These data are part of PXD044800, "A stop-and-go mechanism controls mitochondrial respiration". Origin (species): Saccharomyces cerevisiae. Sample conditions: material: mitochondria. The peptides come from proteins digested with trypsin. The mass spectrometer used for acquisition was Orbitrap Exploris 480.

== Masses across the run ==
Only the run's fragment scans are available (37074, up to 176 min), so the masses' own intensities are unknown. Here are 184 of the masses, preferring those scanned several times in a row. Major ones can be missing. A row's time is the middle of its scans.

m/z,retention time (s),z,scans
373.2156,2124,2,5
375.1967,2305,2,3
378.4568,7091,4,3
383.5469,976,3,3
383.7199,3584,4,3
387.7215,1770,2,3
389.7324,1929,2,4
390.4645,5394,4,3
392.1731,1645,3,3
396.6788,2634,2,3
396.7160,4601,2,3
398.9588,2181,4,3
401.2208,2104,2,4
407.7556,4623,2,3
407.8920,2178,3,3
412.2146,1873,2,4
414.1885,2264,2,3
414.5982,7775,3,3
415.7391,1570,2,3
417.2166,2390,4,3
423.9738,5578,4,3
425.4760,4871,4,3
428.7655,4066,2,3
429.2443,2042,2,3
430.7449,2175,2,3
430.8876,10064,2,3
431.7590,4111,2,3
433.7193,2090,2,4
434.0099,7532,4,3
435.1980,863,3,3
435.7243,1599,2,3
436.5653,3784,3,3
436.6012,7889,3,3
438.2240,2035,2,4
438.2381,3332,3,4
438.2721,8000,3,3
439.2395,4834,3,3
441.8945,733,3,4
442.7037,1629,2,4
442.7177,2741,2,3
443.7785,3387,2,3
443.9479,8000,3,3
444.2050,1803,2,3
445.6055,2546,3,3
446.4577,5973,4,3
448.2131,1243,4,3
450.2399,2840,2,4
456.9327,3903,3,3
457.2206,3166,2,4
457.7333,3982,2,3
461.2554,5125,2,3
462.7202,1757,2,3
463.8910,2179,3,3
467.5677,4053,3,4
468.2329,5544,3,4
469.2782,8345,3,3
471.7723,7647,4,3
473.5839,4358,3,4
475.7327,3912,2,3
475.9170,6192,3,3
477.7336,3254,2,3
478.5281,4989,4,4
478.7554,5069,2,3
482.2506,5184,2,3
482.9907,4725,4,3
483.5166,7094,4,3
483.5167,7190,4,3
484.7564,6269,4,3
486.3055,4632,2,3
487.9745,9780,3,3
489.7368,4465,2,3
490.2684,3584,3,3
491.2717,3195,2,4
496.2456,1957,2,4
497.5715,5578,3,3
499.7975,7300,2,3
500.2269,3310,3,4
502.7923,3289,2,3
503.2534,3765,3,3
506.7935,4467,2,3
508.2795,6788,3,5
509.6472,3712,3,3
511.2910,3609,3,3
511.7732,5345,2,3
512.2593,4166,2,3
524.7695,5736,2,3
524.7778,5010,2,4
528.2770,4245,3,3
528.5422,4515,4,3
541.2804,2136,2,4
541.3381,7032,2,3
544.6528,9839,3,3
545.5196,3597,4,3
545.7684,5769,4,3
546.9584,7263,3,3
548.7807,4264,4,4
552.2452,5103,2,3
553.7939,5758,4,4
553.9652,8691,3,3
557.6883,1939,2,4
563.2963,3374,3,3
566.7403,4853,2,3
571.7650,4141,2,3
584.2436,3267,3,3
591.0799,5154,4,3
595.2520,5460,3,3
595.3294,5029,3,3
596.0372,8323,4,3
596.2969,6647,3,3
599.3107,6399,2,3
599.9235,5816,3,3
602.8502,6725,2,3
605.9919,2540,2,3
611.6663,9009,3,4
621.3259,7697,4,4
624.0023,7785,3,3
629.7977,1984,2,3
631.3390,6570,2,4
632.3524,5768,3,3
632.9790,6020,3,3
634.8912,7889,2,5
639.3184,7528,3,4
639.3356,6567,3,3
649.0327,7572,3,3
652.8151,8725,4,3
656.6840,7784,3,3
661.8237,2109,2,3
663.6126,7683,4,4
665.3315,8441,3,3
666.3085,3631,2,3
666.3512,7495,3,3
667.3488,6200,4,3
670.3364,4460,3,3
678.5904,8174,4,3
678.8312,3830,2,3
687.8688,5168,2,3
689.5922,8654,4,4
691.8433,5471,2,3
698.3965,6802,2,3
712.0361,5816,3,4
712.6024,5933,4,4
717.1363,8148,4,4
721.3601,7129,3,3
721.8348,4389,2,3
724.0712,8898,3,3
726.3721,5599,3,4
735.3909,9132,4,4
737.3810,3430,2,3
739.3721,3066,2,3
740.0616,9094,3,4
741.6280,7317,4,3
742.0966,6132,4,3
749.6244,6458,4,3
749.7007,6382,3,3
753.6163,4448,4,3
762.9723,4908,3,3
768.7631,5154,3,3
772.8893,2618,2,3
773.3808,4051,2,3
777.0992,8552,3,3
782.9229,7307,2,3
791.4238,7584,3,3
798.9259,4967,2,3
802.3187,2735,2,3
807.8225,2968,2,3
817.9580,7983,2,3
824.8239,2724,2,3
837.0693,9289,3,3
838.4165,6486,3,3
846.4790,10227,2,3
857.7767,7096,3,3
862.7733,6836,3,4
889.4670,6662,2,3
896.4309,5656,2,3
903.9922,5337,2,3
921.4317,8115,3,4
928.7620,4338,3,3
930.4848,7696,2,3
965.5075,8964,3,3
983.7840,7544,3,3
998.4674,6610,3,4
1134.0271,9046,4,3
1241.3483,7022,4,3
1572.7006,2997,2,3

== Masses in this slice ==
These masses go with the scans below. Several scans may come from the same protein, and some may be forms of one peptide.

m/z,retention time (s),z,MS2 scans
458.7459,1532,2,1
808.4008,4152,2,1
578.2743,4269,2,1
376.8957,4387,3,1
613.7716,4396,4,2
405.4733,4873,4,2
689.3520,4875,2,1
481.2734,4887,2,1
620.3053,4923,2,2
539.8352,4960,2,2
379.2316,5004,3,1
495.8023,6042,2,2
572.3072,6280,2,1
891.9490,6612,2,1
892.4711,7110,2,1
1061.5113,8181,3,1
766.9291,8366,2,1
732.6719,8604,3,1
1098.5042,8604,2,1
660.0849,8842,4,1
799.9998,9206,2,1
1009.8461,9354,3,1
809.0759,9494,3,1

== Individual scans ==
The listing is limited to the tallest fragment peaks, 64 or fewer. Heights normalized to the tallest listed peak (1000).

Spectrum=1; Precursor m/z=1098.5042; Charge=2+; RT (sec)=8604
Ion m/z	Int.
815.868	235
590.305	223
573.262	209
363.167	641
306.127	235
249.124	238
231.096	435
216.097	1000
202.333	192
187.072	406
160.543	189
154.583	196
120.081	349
What each peak is: 306.127 -> y3 +TEG, 216.097 -> b2 +TN, 363.167 -> b3 +F, 590.305 -> b5 +LN, 815.868 -> b13++, 187.072 -> y2-H2O, 573.262 -> b5-NH3, 231.096 -> int(TE), 249.124 -> int(FT), 120.081 -> imm(F)
Potential peptides:
  TNFLNMQIDKYM(+15.99)DLFTEG (confidence 0.55)
  TNFLNM(+15.99)QIDKYMDLFTEG (confidence 0.35)
Positional isomers that this scan does not fully resolve.
From: Probable 2-methylcitrate dehydratase (PDH1, Q12428)

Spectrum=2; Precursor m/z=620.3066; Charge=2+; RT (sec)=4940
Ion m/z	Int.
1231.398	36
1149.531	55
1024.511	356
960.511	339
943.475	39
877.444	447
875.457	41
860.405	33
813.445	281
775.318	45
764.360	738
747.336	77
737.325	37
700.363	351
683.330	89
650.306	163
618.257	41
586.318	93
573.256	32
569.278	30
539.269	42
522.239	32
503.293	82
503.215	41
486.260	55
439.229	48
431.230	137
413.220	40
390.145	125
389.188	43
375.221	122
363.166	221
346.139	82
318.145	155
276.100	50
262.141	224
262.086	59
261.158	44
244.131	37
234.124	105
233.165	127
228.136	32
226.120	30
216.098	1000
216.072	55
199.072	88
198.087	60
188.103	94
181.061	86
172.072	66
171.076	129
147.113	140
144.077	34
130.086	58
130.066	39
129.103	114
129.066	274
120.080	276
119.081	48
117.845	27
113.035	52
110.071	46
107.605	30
What each peak is: 147.113 -> y1 +K, 262.141 -> y2 +D, 375.221 -> y3 +I, 650.306 -> y5 +M(+15.99)Q, 764.360 -> y6 +N, 877.444 -> y7 +L, 439.229 -> y7++, 1024.511 -> y8 +F, 216.098 -> b2 +TN, 363.166 -> b3 +F, 737.325 -> b6 +LNM(+15.99), 129.103 -> y1-H2O, 130.086 -> y1-NH3, 244.131 -> y2-H2O, 486.260 -> y4-NH3, 586.318 -> y5-CH4SO, 700.363 -> y6-CH4SO, 747.336 -> y6-NH3, 813.445 -> y7-CH4SO, 860.405 -> y7-NH3, 960.511 -> y8-CH4SO, 198.087 -> b2-H2O, 199.072 -> b2-NH3, 346.139 -> b3-NH3, 573.256 -> b5-NH3, 188.103 -> a2, 228.136 -> int(LN), 233.165 -> int(FL-CO), 261.158 -> int(FL), 262.086 -> int(NM(+15.99)), 276.100 -> int(M(+15.99)Q), 389.188 -> int(M(+15.99)QI), 390.145 -> int(NM(+15.99)Q), 522.239 -> int(FLNM(+15.99)), 120.080 -> imm(F)
Potential peptides:
  TNFLNM(+15.99)QIDK (confidence 0.99)
From: Probable 2-methylcitrate dehydratase (PDH1, Q12428)

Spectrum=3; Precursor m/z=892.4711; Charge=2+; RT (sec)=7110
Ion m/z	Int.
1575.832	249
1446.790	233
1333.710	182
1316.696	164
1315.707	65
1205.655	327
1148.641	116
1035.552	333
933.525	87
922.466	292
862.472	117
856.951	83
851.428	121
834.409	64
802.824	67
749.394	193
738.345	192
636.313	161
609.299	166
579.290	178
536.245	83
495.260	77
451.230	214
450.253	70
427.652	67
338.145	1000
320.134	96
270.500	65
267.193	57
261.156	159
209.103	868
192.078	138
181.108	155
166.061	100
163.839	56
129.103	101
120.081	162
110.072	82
What each peak is: 261.156 -> y2 +NK, 495.260 -> y4 +SF, 609.299 -> y5 +N, 738.345 -> y6 +E, 851.428 -> y7 +L, 922.466 -> y8 +A, 1035.552 -> y9 +I, 1148.641 -> y10 +I, 1205.655 -> y11 +G, 1333.710 -> y12 +Q, 1446.790 -> y13 +I, 1575.832 -> y14 +E, 856.951 -> y15++ +H, 209.103 -> b2 +AH, 338.145 -> b3 +E, 451.230 -> b4 +I, 579.290 -> b5 +Q, 636.313 -> b6 +G, 749.394 -> b7 +I, 862.472 -> b8 +I, 933.525 -> b9 +A, 129.103 -> y1-H2O, 834.409 -> y7-NH3, 1315.707 -> y12-H2O, 1316.696 -> y12-NH3, 320.134 -> b3-H2O, 181.108 -> a2, 110.072 -> imm(H), 120.081 -> imm(F)
Potential peptides:
  AHEIQGIIALENSFNK (confidence 0.99)
From: Probable 2-methylcitrate dehydratase (PDH1, Q12428)

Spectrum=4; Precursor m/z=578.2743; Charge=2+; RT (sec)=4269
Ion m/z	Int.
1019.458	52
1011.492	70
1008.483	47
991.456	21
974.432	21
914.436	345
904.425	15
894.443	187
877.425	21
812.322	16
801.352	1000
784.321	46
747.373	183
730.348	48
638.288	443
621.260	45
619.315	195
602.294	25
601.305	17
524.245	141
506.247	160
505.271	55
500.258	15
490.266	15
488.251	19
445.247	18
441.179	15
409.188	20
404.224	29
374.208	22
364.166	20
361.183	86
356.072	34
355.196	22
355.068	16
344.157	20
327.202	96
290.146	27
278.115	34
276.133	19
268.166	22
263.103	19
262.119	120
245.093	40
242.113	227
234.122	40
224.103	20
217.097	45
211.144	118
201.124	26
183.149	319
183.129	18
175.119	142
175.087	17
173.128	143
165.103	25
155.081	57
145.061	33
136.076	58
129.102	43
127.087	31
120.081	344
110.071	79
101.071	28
What each peak is: 175.119 -> y1 +R, 290.146 -> y2 +D, 361.183 -> y3 +A, 524.245 -> y4 +Y, 638.288 -> y5 +N, 801.352 -> y6 +Y, 914.436 -> y7 +L, 1011.492 -> y8 +P, 506.247 -> y8++, 145.061 -> b2 +SG, 242.113 -> b3 +P, 355.196 -> b4 +L, 344.157 -> y3-NH3, 621.260 -> y5-NH3, 784.321 -> y6-NH3, 224.103 -> b3-H2O, 327.202 -> a4, 127.087 -> int(GP-CO), 155.081 -> int(GP), 183.149 -> int(PL-CO), 211.144 -> int(PL), 268.166 -> int(GPL), 278.115 -> int(YN), 374.208 -> int(PLY), 441.179 -> int(YNY), 488.251 -> int(PLYN), 136.076 -> imm(Y)
Potential peptides:
  SGPLYNYADR (confidence 0.99)
From: Probable 2-methylcitrate dehydratase (PDH1, Q12428)

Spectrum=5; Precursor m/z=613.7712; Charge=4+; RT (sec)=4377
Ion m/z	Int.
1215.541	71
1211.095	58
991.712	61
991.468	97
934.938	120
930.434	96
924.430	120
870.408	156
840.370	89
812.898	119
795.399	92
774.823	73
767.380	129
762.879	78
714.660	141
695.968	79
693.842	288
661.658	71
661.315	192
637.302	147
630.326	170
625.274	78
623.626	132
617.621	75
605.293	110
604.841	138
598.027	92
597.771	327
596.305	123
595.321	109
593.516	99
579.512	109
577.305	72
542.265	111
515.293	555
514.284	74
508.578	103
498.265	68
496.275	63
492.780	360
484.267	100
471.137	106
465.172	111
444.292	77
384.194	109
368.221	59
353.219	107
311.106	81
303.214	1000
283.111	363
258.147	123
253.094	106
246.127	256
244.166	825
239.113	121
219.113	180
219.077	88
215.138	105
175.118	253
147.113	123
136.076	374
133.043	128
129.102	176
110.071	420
What each peak is: 175.118 -> y1 +R, 303.214 -> y2 +K, 515.293 -> y4 +PD, 258.147 -> y4++, 630.326 -> y5 +D, 767.380 -> y6 +H, 384.194 -> y6++, 930.434 -> y7 +Y, 637.302 -> y10++ +TQN, 693.842 -> y11++ +L, 508.578 -> y12+++ +H, 812.898 -> y13++ +T, 542.265 -> y13+++, 870.408 -> y14++ +D, 934.938 -> y15++ +E, 623.626 -> y15+++, 991.468 -> y16++ +I, 661.315 -> y16+++, 714.660 -> y17+++ +C(+57.02), 311.106 -> b2 +M(+15.99)Y, 471.137 -> b3 +C(+57.02), 498.265 -> y4-NH3, 283.111 -> a2, 597.771 -> precursor-CH4SO++++, 215.138 -> int(LT), 239.113 -> int(TH), 253.094 -> int(HD), 465.172 -> int(HDPD), 110.071 -> imm(H), 133.043 -> imm(C(cam)), 136.076 -> imm(Y), 598.027 -> precursor-CH4SO++++ 13C
Potential peptides:
  M(+15.99)YC(+57.02)IEDTHLTQNYHDPDKR (confidence 0.99)
From: Probable 2-methylcitrate dehydratase (PDH1, Q12428)

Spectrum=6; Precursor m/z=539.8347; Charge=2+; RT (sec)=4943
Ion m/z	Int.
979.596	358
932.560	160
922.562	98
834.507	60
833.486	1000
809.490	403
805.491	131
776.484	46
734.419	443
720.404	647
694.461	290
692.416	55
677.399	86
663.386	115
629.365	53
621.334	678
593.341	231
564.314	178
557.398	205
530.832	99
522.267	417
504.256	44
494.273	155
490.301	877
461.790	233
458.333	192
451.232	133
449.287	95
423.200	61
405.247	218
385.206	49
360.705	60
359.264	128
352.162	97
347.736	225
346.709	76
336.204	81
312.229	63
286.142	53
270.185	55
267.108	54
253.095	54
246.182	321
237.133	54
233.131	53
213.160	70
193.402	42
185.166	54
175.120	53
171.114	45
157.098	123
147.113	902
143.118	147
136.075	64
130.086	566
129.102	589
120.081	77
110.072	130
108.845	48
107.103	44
What each peak is: 147.113 -> y1 +K, 246.182 -> y2 +V, 359.264 -> y3 +L, 458.333 -> y4 +V, 557.398 -> y5 +V, 694.461 -> y6 +H, 347.736 -> y6++, 809.490 -> y7 +D, 405.247 -> y7++, 922.562 -> y8 +L, 461.790 -> y8++, 979.596 -> y9 +G, 490.301 -> y9++, 157.098 -> b2 +VG, 270.185 -> b3 +L, 385.206 -> b4 +D, 522.267 -> b5 +H, 621.334 -> b6 +V, 720.404 -> b7 +V, 360.705 -> b7++, 833.486 -> b8 +L, 932.560 -> b9 +V, 130.086 -> y1-NH3, 504.256 -> b5-H2O, 129.102 -> a2, 494.273 -> a5, 593.341 -> a6, 805.491 -> a8, 530.832 -> precursor-H2O++, 143.118 -> int(GL-CO), 171.114 -> int(GL), 185.166 -> int(VL-CO), 213.160 -> int(VL), 237.133 -> int(HV), 253.095 -> int(DH), 286.142 -> int(GLD), 312.229 -> int(VVL), 336.204 -> int(HVV), 352.162 -> int(DHV), 423.200 -> int(GLDH), 449.287 -> int(HVVL), 451.232 -> int(DHVV), 110.072 -> imm(H)
Potential peptides:
  VGLDHVVLVK (confidence 0.99)
From: Probable 2-methylcitrate dehydratase (PDH1, Q12428)

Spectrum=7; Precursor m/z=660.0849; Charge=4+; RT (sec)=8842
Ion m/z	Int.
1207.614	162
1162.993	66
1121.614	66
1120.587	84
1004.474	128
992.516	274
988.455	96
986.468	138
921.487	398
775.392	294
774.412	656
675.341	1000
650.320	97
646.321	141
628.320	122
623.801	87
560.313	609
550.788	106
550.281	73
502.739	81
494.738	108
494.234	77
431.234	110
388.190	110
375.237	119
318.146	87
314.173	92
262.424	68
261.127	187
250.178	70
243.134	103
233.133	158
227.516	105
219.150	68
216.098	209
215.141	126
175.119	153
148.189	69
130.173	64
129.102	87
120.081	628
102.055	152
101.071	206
What each peak is: 175.119 -> y1 +R, 375.237 -> y3 +SL, 560.313 -> y5 +GQ, 675.341 -> y6 +D, 774.412 -> y7 +V, 921.487 -> y8 +F, 992.516 -> y9 +A, 1120.587 -> y10 +Q, 1207.614 -> y11 +S, 261.127 -> b2 +M(+15.99)L, 318.146 -> b3 +G, 431.234 -> b4 +L, 646.321 -> b6 +SQ, 1004.474 -> b9 +EQT, 628.320 -> b6-H2O, 986.468 -> b9-H2O, 233.133 -> a2, 215.141 -> int(TI), 216.098 -> int(SQ), 243.134 -> int(IE), 314.173 -> int(IEA), 101.071 -> imm(Q), 102.055 -> imm(E), 120.081 -> imm(F)
Potential peptides:
  M(+15.99)LGLSQEQTIEALSQAFVDGQSLR (confidence 0.99)
From: Probable 2-methylcitrate dehydratase (PDH1, Q12428)

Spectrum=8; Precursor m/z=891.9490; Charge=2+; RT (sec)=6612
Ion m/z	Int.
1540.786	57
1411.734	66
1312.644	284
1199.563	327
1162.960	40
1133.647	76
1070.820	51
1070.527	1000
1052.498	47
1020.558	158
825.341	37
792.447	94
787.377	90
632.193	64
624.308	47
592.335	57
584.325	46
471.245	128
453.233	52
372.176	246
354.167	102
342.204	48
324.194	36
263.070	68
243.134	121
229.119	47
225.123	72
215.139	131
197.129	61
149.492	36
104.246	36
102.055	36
What each peak is: 624.308 -> y5, 787.377 -> y6 +Y, 1070.527 -> y9 +PSV, 1199.563 -> y10 +E, 1312.644 -> y11 +L, 1411.734 -> y12 +V, 1540.786 -> y13 +E, 243.134 -> b2 +EI, 372.176 -> b3 +E, 471.245 -> b4 +V, 584.325 -> b5 +L, 1052.498 -> y9-H2O, 225.123 -> b2-H2O, 354.167 -> b3-H2O, 453.233 -> b4-H2O, 102.055 -> a1, 215.139 -> a2, 229.119 -> int(EV), 324.194 -> int(IEV-H2O), 342.204 -> int(IEV)
Potential peptides:
  EIEVLEPSVYAQSYR (confidence 0.99)
From: Large ribosomal subunit protein uL22m (MRPL22, P53881)

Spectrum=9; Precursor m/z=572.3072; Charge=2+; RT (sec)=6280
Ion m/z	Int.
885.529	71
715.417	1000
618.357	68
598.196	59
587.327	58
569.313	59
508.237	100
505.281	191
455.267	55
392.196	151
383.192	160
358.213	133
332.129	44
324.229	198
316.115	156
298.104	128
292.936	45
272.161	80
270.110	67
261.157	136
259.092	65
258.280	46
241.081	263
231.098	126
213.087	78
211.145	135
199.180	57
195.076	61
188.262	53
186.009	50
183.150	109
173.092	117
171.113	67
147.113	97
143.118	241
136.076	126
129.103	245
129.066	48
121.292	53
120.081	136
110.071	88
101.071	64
What each peak is: 147.113 -> y1 +K, 261.157 -> y2 +N, 392.196 -> y3 +M, 505.281 -> y4 +L, 715.417 -> y6 +PL, 358.213 -> y6++, 885.529 -> y8 +GI, 259.092 -> b2 +EE, 316.115 -> b3 +G, 129.103 -> y1-H2O, 241.081 -> b2-H2O, 298.104 -> b3-H2O, 508.237 -> b5-H2O, 231.098 -> a2, 143.118 -> int(GI-CO), 171.113 -> int(GI), 183.150 -> int(IP-CO), 211.145 -> int(IP), 324.229 -> int(IPL), 455.267 -> int(PLLM), 569.313 -> int(PLLMN)
Potential peptides:
  EEGIPLLMNK (confidence 0.99)
From: Probable 2-methylcitrate dehydratase (PDH1, Q12428)

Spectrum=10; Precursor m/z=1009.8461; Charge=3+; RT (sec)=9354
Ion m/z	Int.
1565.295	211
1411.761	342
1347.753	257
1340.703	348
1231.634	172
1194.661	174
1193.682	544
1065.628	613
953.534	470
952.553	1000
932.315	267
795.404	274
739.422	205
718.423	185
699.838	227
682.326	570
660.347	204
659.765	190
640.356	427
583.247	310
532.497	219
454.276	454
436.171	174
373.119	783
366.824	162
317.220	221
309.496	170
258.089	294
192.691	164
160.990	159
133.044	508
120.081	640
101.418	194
What each peak is: 317.220 -> y3 +GIK, 454.276 -> y4 +H, 640.356 -> y5 +W, 739.422 -> y6 +V, 952.553 -> y9 +GGV, 1065.628 -> y10 +I, 1193.682 -> y12 +GA, 1340.703 -> y13 +M(+15.99), 1411.761 -> y14 +A, 373.119 -> b3 +DPC(+57.02), 583.247 -> b5 +PI, 682.326 -> b6 +V, 795.404 -> b7 +I, 1347.753 -> y14-CH4SO, 258.089 -> int(PC(+57.02)), 120.081 -> imm(F), 133.044 -> imm(C(cam))
Potential peptides:
  DPC(+57.02)PIVILNDFGGAFAM(+15.99)GAIGGVVWHGIK (confidence 0.90)
From: Mitochondrial import inner membrane translocase subunit TIM17 (TIM17, P39515)

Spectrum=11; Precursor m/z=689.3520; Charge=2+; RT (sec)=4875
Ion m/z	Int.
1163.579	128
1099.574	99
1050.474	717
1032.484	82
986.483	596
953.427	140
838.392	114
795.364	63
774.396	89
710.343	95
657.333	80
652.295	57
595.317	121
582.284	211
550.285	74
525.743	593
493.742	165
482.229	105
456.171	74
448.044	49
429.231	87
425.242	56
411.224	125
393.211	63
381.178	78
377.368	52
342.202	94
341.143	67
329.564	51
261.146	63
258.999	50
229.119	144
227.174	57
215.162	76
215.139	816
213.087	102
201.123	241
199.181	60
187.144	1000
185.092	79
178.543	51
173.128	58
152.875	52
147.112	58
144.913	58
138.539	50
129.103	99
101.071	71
What each peak is: 147.112 -> y1 +K, 381.178 -> y3 +SM(+15.99), 482.229 -> y4 +T, 595.317 -> y5 +L, 710.343 -> y6 +D, 838.392 -> y7 +Q, 953.427 -> y8 +D, 1050.474 -> y9 +P, 525.743 -> y9++, 1163.579 -> y10 +L, 582.284 -> y10++, 215.139 -> b2 +TI, 129.103 -> y1-H2O, 774.396 -> y7-CH4SO, 986.483 -> y9-CH4SO, 1032.484 -> y9-H2O, 493.742 -> y9-CH4SO++, 550.285 -> y10-CH4SO++, 187.144 -> a2, 185.092 -> int(PD-CO), 199.181 -> int(IL-CO), 201.123 -> int(DL-CO), 213.087 -> int(PD), 227.174 -> int(IL), 229.119 -> int(DL), 341.143 -> int(PDQ), 456.171 -> int(PDQD), 101.071 -> imm(Q)
Potential peptides:
  TILPDQDLTSM(+15.99)K (confidence 0.99)
From: Protein FMP25, mitochondrial (FMP25, Q08023)

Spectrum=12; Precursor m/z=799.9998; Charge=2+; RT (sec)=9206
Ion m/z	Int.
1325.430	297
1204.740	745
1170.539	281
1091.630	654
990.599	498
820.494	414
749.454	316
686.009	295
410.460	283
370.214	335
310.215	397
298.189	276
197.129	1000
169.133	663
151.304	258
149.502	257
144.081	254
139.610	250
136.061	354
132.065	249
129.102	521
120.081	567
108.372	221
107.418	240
What each peak is: 749.454 -> y7, 820.494 -> y8 +A, 990.599 -> y10 +GL, 1204.740 -> y12 +LT, 129.102 -> y1-H2O, 310.215 -> int(PVL), 120.081 -> imm(F)
Potential peptides:
  VVPVLTGLALASIFAK (confidence 0.90)
From: Altered inheritance of mitochondria protein 46, mitochondrial (AIM46, P38885)

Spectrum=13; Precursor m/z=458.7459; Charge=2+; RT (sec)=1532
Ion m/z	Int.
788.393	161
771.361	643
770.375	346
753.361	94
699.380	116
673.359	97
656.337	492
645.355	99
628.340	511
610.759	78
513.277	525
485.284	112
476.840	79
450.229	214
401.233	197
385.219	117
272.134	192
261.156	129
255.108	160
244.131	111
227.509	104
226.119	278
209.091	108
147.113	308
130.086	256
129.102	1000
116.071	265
What each peak is: 147.113 -> y1 +K, 261.156 -> y2 +N, 788.393 -> y6, 656.337 -> b5, 770.375 -> b6 +N, 129.102 -> y1-H2O, 130.086 -> y1-NH3, 244.131 -> y2-NH3, 771.361 -> y6-NH3, 753.361 -> b6-NH3, 450.229 -> precursor-NH3++
Potential peptides:
  KIPDW(+15.99)NK (confidence 0.40)
  DKRSPEGK (confidence 0.10)
From: U3 small nucleolar RNA-associated protein 20 (UTP20, P35194), if the peptide is right

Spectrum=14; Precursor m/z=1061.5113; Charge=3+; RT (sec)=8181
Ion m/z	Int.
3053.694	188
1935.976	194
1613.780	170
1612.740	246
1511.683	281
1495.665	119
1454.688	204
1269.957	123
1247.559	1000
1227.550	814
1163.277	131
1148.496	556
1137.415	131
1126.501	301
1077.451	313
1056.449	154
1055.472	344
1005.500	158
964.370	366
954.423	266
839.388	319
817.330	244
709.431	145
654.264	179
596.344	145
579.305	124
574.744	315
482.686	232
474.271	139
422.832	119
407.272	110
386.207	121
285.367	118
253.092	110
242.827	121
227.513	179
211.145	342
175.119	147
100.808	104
What each peak is: 175.119 -> y1 +R, 474.271 -> y4 +EVA, 839.388 -> y7 +YSD, 954.423 -> y8 +D, 1055.472 -> y9 +T, 1126.501 -> y10 +A, 1227.550 -> y11 +T, 1454.688 -> y13 +NL, 1511.683 -> y14 +G, 1612.740 -> y15 +T, 1935.976 -> y18 +PLI, 253.092 -> b2 +DH, 654.264 -> b5 +C(+57.02)IQ, 817.330 -> b6 +Y, 964.370 -> b7 +M(+15.99), 482.686 -> b7++, 1077.451 -> b8 +I, 1148.496 -> b9 +A, 574.744 -> b9++, 1247.559 -> b10 +V, 211.145 -> int(PL), 596.344 -> int(PLITGN)
Potential peptides:
  DHC(+57.02)IQYM(+15.99)IAVPLITGNLTATDYSDEVAR (confidence 0.99)
From: Probable 2-methylcitrate dehydratase (PDH1, Q12428)

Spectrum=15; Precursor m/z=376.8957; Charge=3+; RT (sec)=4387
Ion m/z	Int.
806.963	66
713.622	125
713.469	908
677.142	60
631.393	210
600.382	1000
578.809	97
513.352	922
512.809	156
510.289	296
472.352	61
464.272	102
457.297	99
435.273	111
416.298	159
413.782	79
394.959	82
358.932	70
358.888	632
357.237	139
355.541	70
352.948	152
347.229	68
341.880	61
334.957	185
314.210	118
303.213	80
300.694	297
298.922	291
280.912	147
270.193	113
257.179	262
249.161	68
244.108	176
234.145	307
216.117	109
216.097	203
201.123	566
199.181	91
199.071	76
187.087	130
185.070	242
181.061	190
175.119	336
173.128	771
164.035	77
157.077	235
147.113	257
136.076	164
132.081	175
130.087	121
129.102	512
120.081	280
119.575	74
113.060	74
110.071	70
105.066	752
What each peak is: 175.119 -> y1 +R, 303.213 -> y2 +K, 416.298 -> y3 +L, 513.352 -> y4 +P, 257.179 -> y4++, 600.382 -> y5 +S, 300.694 -> y5++, 713.469 -> y6 +L, 357.237 -> y6++, 413.782 -> y7++ +L, 457.297 -> y8++ +S, 216.097 -> b2 +SQ, 512.809 -> y9-NH3++, 199.071 -> b2-NH3, 314.210 -> int(SLL)
Potential peptides:
  SQSLLSPLKR (confidence 0.99)
From: Large ribosomal subunit protein uL22m (MRPL22, P53881)

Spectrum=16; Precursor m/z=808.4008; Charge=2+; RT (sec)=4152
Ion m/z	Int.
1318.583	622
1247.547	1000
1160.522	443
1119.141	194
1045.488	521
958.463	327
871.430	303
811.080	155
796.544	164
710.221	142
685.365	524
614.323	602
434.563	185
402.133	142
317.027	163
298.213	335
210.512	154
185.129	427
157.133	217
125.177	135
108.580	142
What each peak is: 614.323 -> y5, 685.365 -> y6 +A, 871.430 -> y8 +GE, 958.463 -> y9 +S, 1045.488 -> y10 +S, 1160.522 -> y11 +D, 1247.547 -> y12 +S, 1318.583 -> y13 +A, 185.129 -> b2 +LA, 298.213 -> b3 +I, 157.133 -> a2
Potential peptides:
  LAIASDSSGEAPEVNR (confidence 0.99)
From: Large ribosomal subunit protein uL22m (MRPL22, P53881)

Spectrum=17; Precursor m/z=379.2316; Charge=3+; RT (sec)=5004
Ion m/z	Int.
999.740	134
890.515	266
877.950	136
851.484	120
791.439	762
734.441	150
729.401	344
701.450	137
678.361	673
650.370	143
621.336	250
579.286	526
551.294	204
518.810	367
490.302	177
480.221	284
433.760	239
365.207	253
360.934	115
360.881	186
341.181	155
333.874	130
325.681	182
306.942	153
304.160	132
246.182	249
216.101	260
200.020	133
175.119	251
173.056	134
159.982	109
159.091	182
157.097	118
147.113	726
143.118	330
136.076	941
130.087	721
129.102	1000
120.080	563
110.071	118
Compared with scan 6, this peptide measures about 57.02 Da heavier. The peaks in common include scan 6's b2, y1 and y2. Shifted by that mass, divided by the ion's charge: that scan's b5 to 579.286, b6 to 678.361, b8 to 890.515, y7++ to 433.760, y8++ to 490.302.
What each peak is: 147.113 -> y1 +K, 246.182 -> y2 +V, 433.760 -> y7++, 490.302 -> y8++ +L, 518.810 -> y9++ +G, 157.097 -> b2 +VG, 579.286 -> b5 +LDH(+57.02), 678.361 -> b6 +V, 890.515 -> b8 +VL, 130.087 -> y1-NH3, 129.102 -> a2, 551.294 -> a5, 480.221 -> int(GLDH(+57.02)), 110.071 -> imm(H)
Potential peptides:
  VGLDH(+57.02)VVLVK (confidence 0.65)
  VGLD(+57.02)HVVLVK (confidence 0.10)
Positional isomers that this scan does not fully resolve.
From: Probable 2-methylcitrate dehydratase (PDH1, Q12428), if the peptide is right

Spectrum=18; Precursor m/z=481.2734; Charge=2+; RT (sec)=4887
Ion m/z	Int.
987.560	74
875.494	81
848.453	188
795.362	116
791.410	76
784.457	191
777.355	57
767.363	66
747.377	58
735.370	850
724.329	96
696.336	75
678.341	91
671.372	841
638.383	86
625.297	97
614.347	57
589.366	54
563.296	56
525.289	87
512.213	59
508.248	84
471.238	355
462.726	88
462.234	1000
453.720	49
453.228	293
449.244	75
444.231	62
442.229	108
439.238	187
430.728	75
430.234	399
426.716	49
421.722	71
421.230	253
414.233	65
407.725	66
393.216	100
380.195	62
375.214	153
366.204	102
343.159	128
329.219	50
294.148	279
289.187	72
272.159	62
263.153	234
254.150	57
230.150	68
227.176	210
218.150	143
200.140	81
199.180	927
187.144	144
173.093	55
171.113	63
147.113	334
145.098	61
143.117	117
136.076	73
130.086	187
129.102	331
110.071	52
What each peak is: 147.113 -> y1 +K, 294.148 -> y2 +M(+15.99), 393.216 -> y3 +V, 508.248 -> y4 +D, 735.370 -> y7 +GGL, 848.453 -> y8 +L, 227.176 -> b2 +LL, 129.102 -> y1-H2O, 130.086 -> y1-NH3, 230.150 -> y2-CH4SO, 329.219 -> y3-CH4SO, 614.347 -> y6-CH4SO, 671.372 -> y7-CH4SO, 784.457 -> y8-CH4SO, 199.180 -> a2, 343.159 -> int(GGLD)
Potential peptides:
  LLGGLDVM(+15.99)K (confidence 0.99)
From: Large ribosomal subunit protein uL22m (MRPL22, P53881)

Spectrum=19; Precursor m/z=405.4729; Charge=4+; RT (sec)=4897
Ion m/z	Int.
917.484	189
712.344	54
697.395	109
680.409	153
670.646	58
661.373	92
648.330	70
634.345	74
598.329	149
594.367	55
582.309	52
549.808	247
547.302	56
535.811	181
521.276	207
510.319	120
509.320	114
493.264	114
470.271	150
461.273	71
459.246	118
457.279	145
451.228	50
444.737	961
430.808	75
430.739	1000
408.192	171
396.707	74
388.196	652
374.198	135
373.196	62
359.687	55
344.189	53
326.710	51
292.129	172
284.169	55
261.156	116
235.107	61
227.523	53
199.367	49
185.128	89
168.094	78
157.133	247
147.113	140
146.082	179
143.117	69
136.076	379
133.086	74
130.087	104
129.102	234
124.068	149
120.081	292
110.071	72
What each peak is: 147.113 -> y1 +K, 261.156 -> y2 +N, 408.192 -> y3 +M(+15.99), 521.276 -> y4 +L, 359.687 -> b5++, 388.196 -> b6++ +G, 444.737 -> b7++ +I, 493.264 -> b8++ +P, 549.808 -> b9++ +L, 129.102 -> y1-H2O, 130.087 -> y1-NH3, 457.279 -> y4-CH4SO, 120.081 -> imm(F)
Potential peptides:
  FRREEGIPLLM(+15.99)NK (confidence 0.99)
From: Probable 2-methylcitrate dehydratase (PDH1, Q12428)

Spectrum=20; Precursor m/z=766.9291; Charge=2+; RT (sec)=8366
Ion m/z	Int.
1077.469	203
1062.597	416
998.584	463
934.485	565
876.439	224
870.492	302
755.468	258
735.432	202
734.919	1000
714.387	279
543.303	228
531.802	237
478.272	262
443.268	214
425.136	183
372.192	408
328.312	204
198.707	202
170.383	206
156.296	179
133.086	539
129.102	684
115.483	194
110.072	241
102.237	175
What each peak is: 478.272 -> y4, 934.485 -> y8, 1062.597 -> y9 +K, 531.802 -> y9++, 372.192 -> b3 +(-17.03)-QFL, 714.387 -> b6 +VKD, 129.102 -> y1-H2O, 755.468 -> y7-CH4SO
Potential peptides:
  (-17.03)-QFLVKDVLEAM(+15.99)IK (confidence 0.90)
From: Probable 2-methylcitrate dehydratase (PDH1, Q12428)

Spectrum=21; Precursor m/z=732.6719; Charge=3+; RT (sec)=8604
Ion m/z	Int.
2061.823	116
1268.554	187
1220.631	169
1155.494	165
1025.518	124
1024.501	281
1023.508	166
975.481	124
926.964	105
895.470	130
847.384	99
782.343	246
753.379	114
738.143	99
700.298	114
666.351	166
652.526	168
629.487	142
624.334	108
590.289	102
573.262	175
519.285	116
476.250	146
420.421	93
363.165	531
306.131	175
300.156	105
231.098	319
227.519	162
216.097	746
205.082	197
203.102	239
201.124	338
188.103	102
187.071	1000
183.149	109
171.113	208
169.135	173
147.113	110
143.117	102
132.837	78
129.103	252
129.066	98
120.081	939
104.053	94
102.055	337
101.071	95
What each peak is: 205.082 -> y2 +EG, 306.131 -> y3 +T, 216.097 -> b2 +TN, 363.165 -> b3 +F, 476.250 -> b4 +L, 590.289 -> b5 +N, 187.071 -> y2-H2O, 573.262 -> b5-NH3, 847.384 -> b7-H2O, 188.103 -> a2, 203.102 -> int(TE-CO), 231.098 -> int(TE), 101.071 -> imm(Q), 102.055 -> imm(E), 104.053 -> imm(M), 120.081 -> imm(F)
Potential peptides:
  TNFLNM(+15.99)QIDKYMDLFTEG (confidence 0.50)
  TNFLNMQIDKYM(+15.99)DLFTEG (confidence 0.40)
Positional isomers that this scan does not fully resolve.
From: Probable 2-methylcitrate dehydratase (PDH1, Q12428)

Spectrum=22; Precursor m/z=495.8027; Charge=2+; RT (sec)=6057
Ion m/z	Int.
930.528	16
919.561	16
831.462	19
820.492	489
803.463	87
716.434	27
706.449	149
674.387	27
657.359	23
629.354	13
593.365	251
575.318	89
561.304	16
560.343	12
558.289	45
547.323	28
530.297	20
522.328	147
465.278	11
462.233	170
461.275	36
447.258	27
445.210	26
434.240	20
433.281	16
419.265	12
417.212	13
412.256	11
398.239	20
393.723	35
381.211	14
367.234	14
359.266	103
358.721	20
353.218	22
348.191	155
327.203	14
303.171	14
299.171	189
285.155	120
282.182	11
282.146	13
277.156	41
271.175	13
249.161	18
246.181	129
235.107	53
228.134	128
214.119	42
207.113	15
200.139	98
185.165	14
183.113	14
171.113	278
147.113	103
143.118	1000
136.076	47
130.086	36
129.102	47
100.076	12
What each peak is: 147.113 -> y1 +K, 246.181 -> y2 +V, 359.266 -> y3 +L, 522.328 -> y4 +Y, 593.365 -> y5 +A, 706.449 -> y6 +L, 820.492 -> y7 +N, 919.561 -> y8 +V, 171.113 -> b2 +AV, 285.155 -> b3 +N, 398.239 -> b4 +L, 129.102 -> y1-H2O, 130.086 -> y1-NH3, 803.463 -> y7-NH3, 381.211 -> b4-NH3, 143.118 -> a2, 200.139 -> int(NL-CO), 207.113 -> int(AY-CO), 214.119 -> int(VN), 228.134 -> int(NL), 235.107 -> int(AY), 249.161 -> int(YL-CO), 277.156 -> int(YL), 299.171 -> int(NLA), 327.203 -> int(VNL), 348.191 -> int(LAY), 447.258 -> int(AYLV), 461.275 -> int(LAYL), 462.233 -> int(NLAY), 136.076 -> imm(Y)
Potential peptides:
  AVNLAYLVK (confidence 0.99)
From: Probable 2-methylcitrate dehydratase (PDH1, Q12428)

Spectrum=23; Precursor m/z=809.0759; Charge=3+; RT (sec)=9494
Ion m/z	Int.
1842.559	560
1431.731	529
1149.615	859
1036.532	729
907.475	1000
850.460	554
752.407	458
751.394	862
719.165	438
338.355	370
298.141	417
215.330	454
What each peak is: 751.394 -> y6, 850.460 -> y7 +V, 907.475 -> y8 +G, 1036.532 -> y9 +E, 1149.615 -> y10 +I
Potential peptides:
  NSSITC(+57.02)AC(+57.02)LLGVIEGVGLMFQR (confidence 0.60)
From: Mitochondrial import inner membrane translocase subunit TIM17 (TIM17, P39515), if the peptide is right

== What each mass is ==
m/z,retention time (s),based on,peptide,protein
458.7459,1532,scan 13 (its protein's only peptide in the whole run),KIPDW(+15.99)NK (only a guess),"UTP20, if the peptide is right (rests on one peptide)"
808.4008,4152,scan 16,LAIASDSSGEAPEVNR,MRPL22
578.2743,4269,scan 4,SGPLYNYADR,PDH1
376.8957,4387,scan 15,SQSLLSPLKR,MRPL22
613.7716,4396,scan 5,M(+15.99)YC(+57.02)IEDTHLTQNYHDPDKR,PDH1
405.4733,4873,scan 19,FRREEGIPLLM(+15.99)NK,PDH1
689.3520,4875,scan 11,TILPDQDLTSM(+15.99)K,FMP25
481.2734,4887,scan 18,LLGGLDVM(+15.99)K,MRPL22
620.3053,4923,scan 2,TNFLNM(+15.99)QIDK,PDH1
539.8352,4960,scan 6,VGLDHVVLVK,PDH1
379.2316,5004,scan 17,VGLDH(+57.02)VVLVK (uncertain),"PDH1, if the peptide is right"
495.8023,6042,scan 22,AVNLAYLVK,PDH1
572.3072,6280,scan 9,EEGIPLLMNK,PDH1
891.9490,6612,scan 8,EIEVLEPSVYAQSYR,MRPL22
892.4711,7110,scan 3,AHEIQGIIALENSFNK,PDH1
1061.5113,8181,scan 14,DHC(+57.02)IQYM(+15.99)IAVPLITGNLTATDYSDEVAR,PDH1
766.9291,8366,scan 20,(-17.03)-QFLVKDVLEAM(+15.99)IK,PDH1
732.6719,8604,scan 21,TNFLNM(+15.99)QIDKYMDLFTEG (site uncertain),PDH1
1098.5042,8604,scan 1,TNFLNMQIDKYM(+15.99)DLFTEG (site uncertain),PDH1
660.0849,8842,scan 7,M(+15.99)LGLSQEQTIEALSQAFVDGQSLR,PDH1
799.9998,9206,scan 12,VVPVLTGLALASIFAK,AIM46
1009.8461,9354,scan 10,DPC(+57.02)PIVILNDFGGAFAM(+15.99)GAIGGVVWHGIK,TIM17
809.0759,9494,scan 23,NSSITC(+57.02)AC(+57.02)LLGVIEGVGLMFQR (uncertain),"TIM17, if the peptide is right"

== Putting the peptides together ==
- Scans 1, 2, 3, 4, 5, 6, 7, 9, 14, 19, 20, 21 and 22: 12 peptides of Probable 2-methylcitrate dehydratase (PDH1, Q12428). These scans cover residues 166-204, 214-237, 260-268, 366-403, 414-432, 461-473 and 499-516 of its 516 residues. Scan 17 may belong here too.
- Scans 8, 15, 16 and 18: 4 peptides of Large ribosomal subunit protein uL22m (MRPL22, P53881). These scans cover residues 68-83, 109-118, 155-169 and 183-191 of its 309 residues.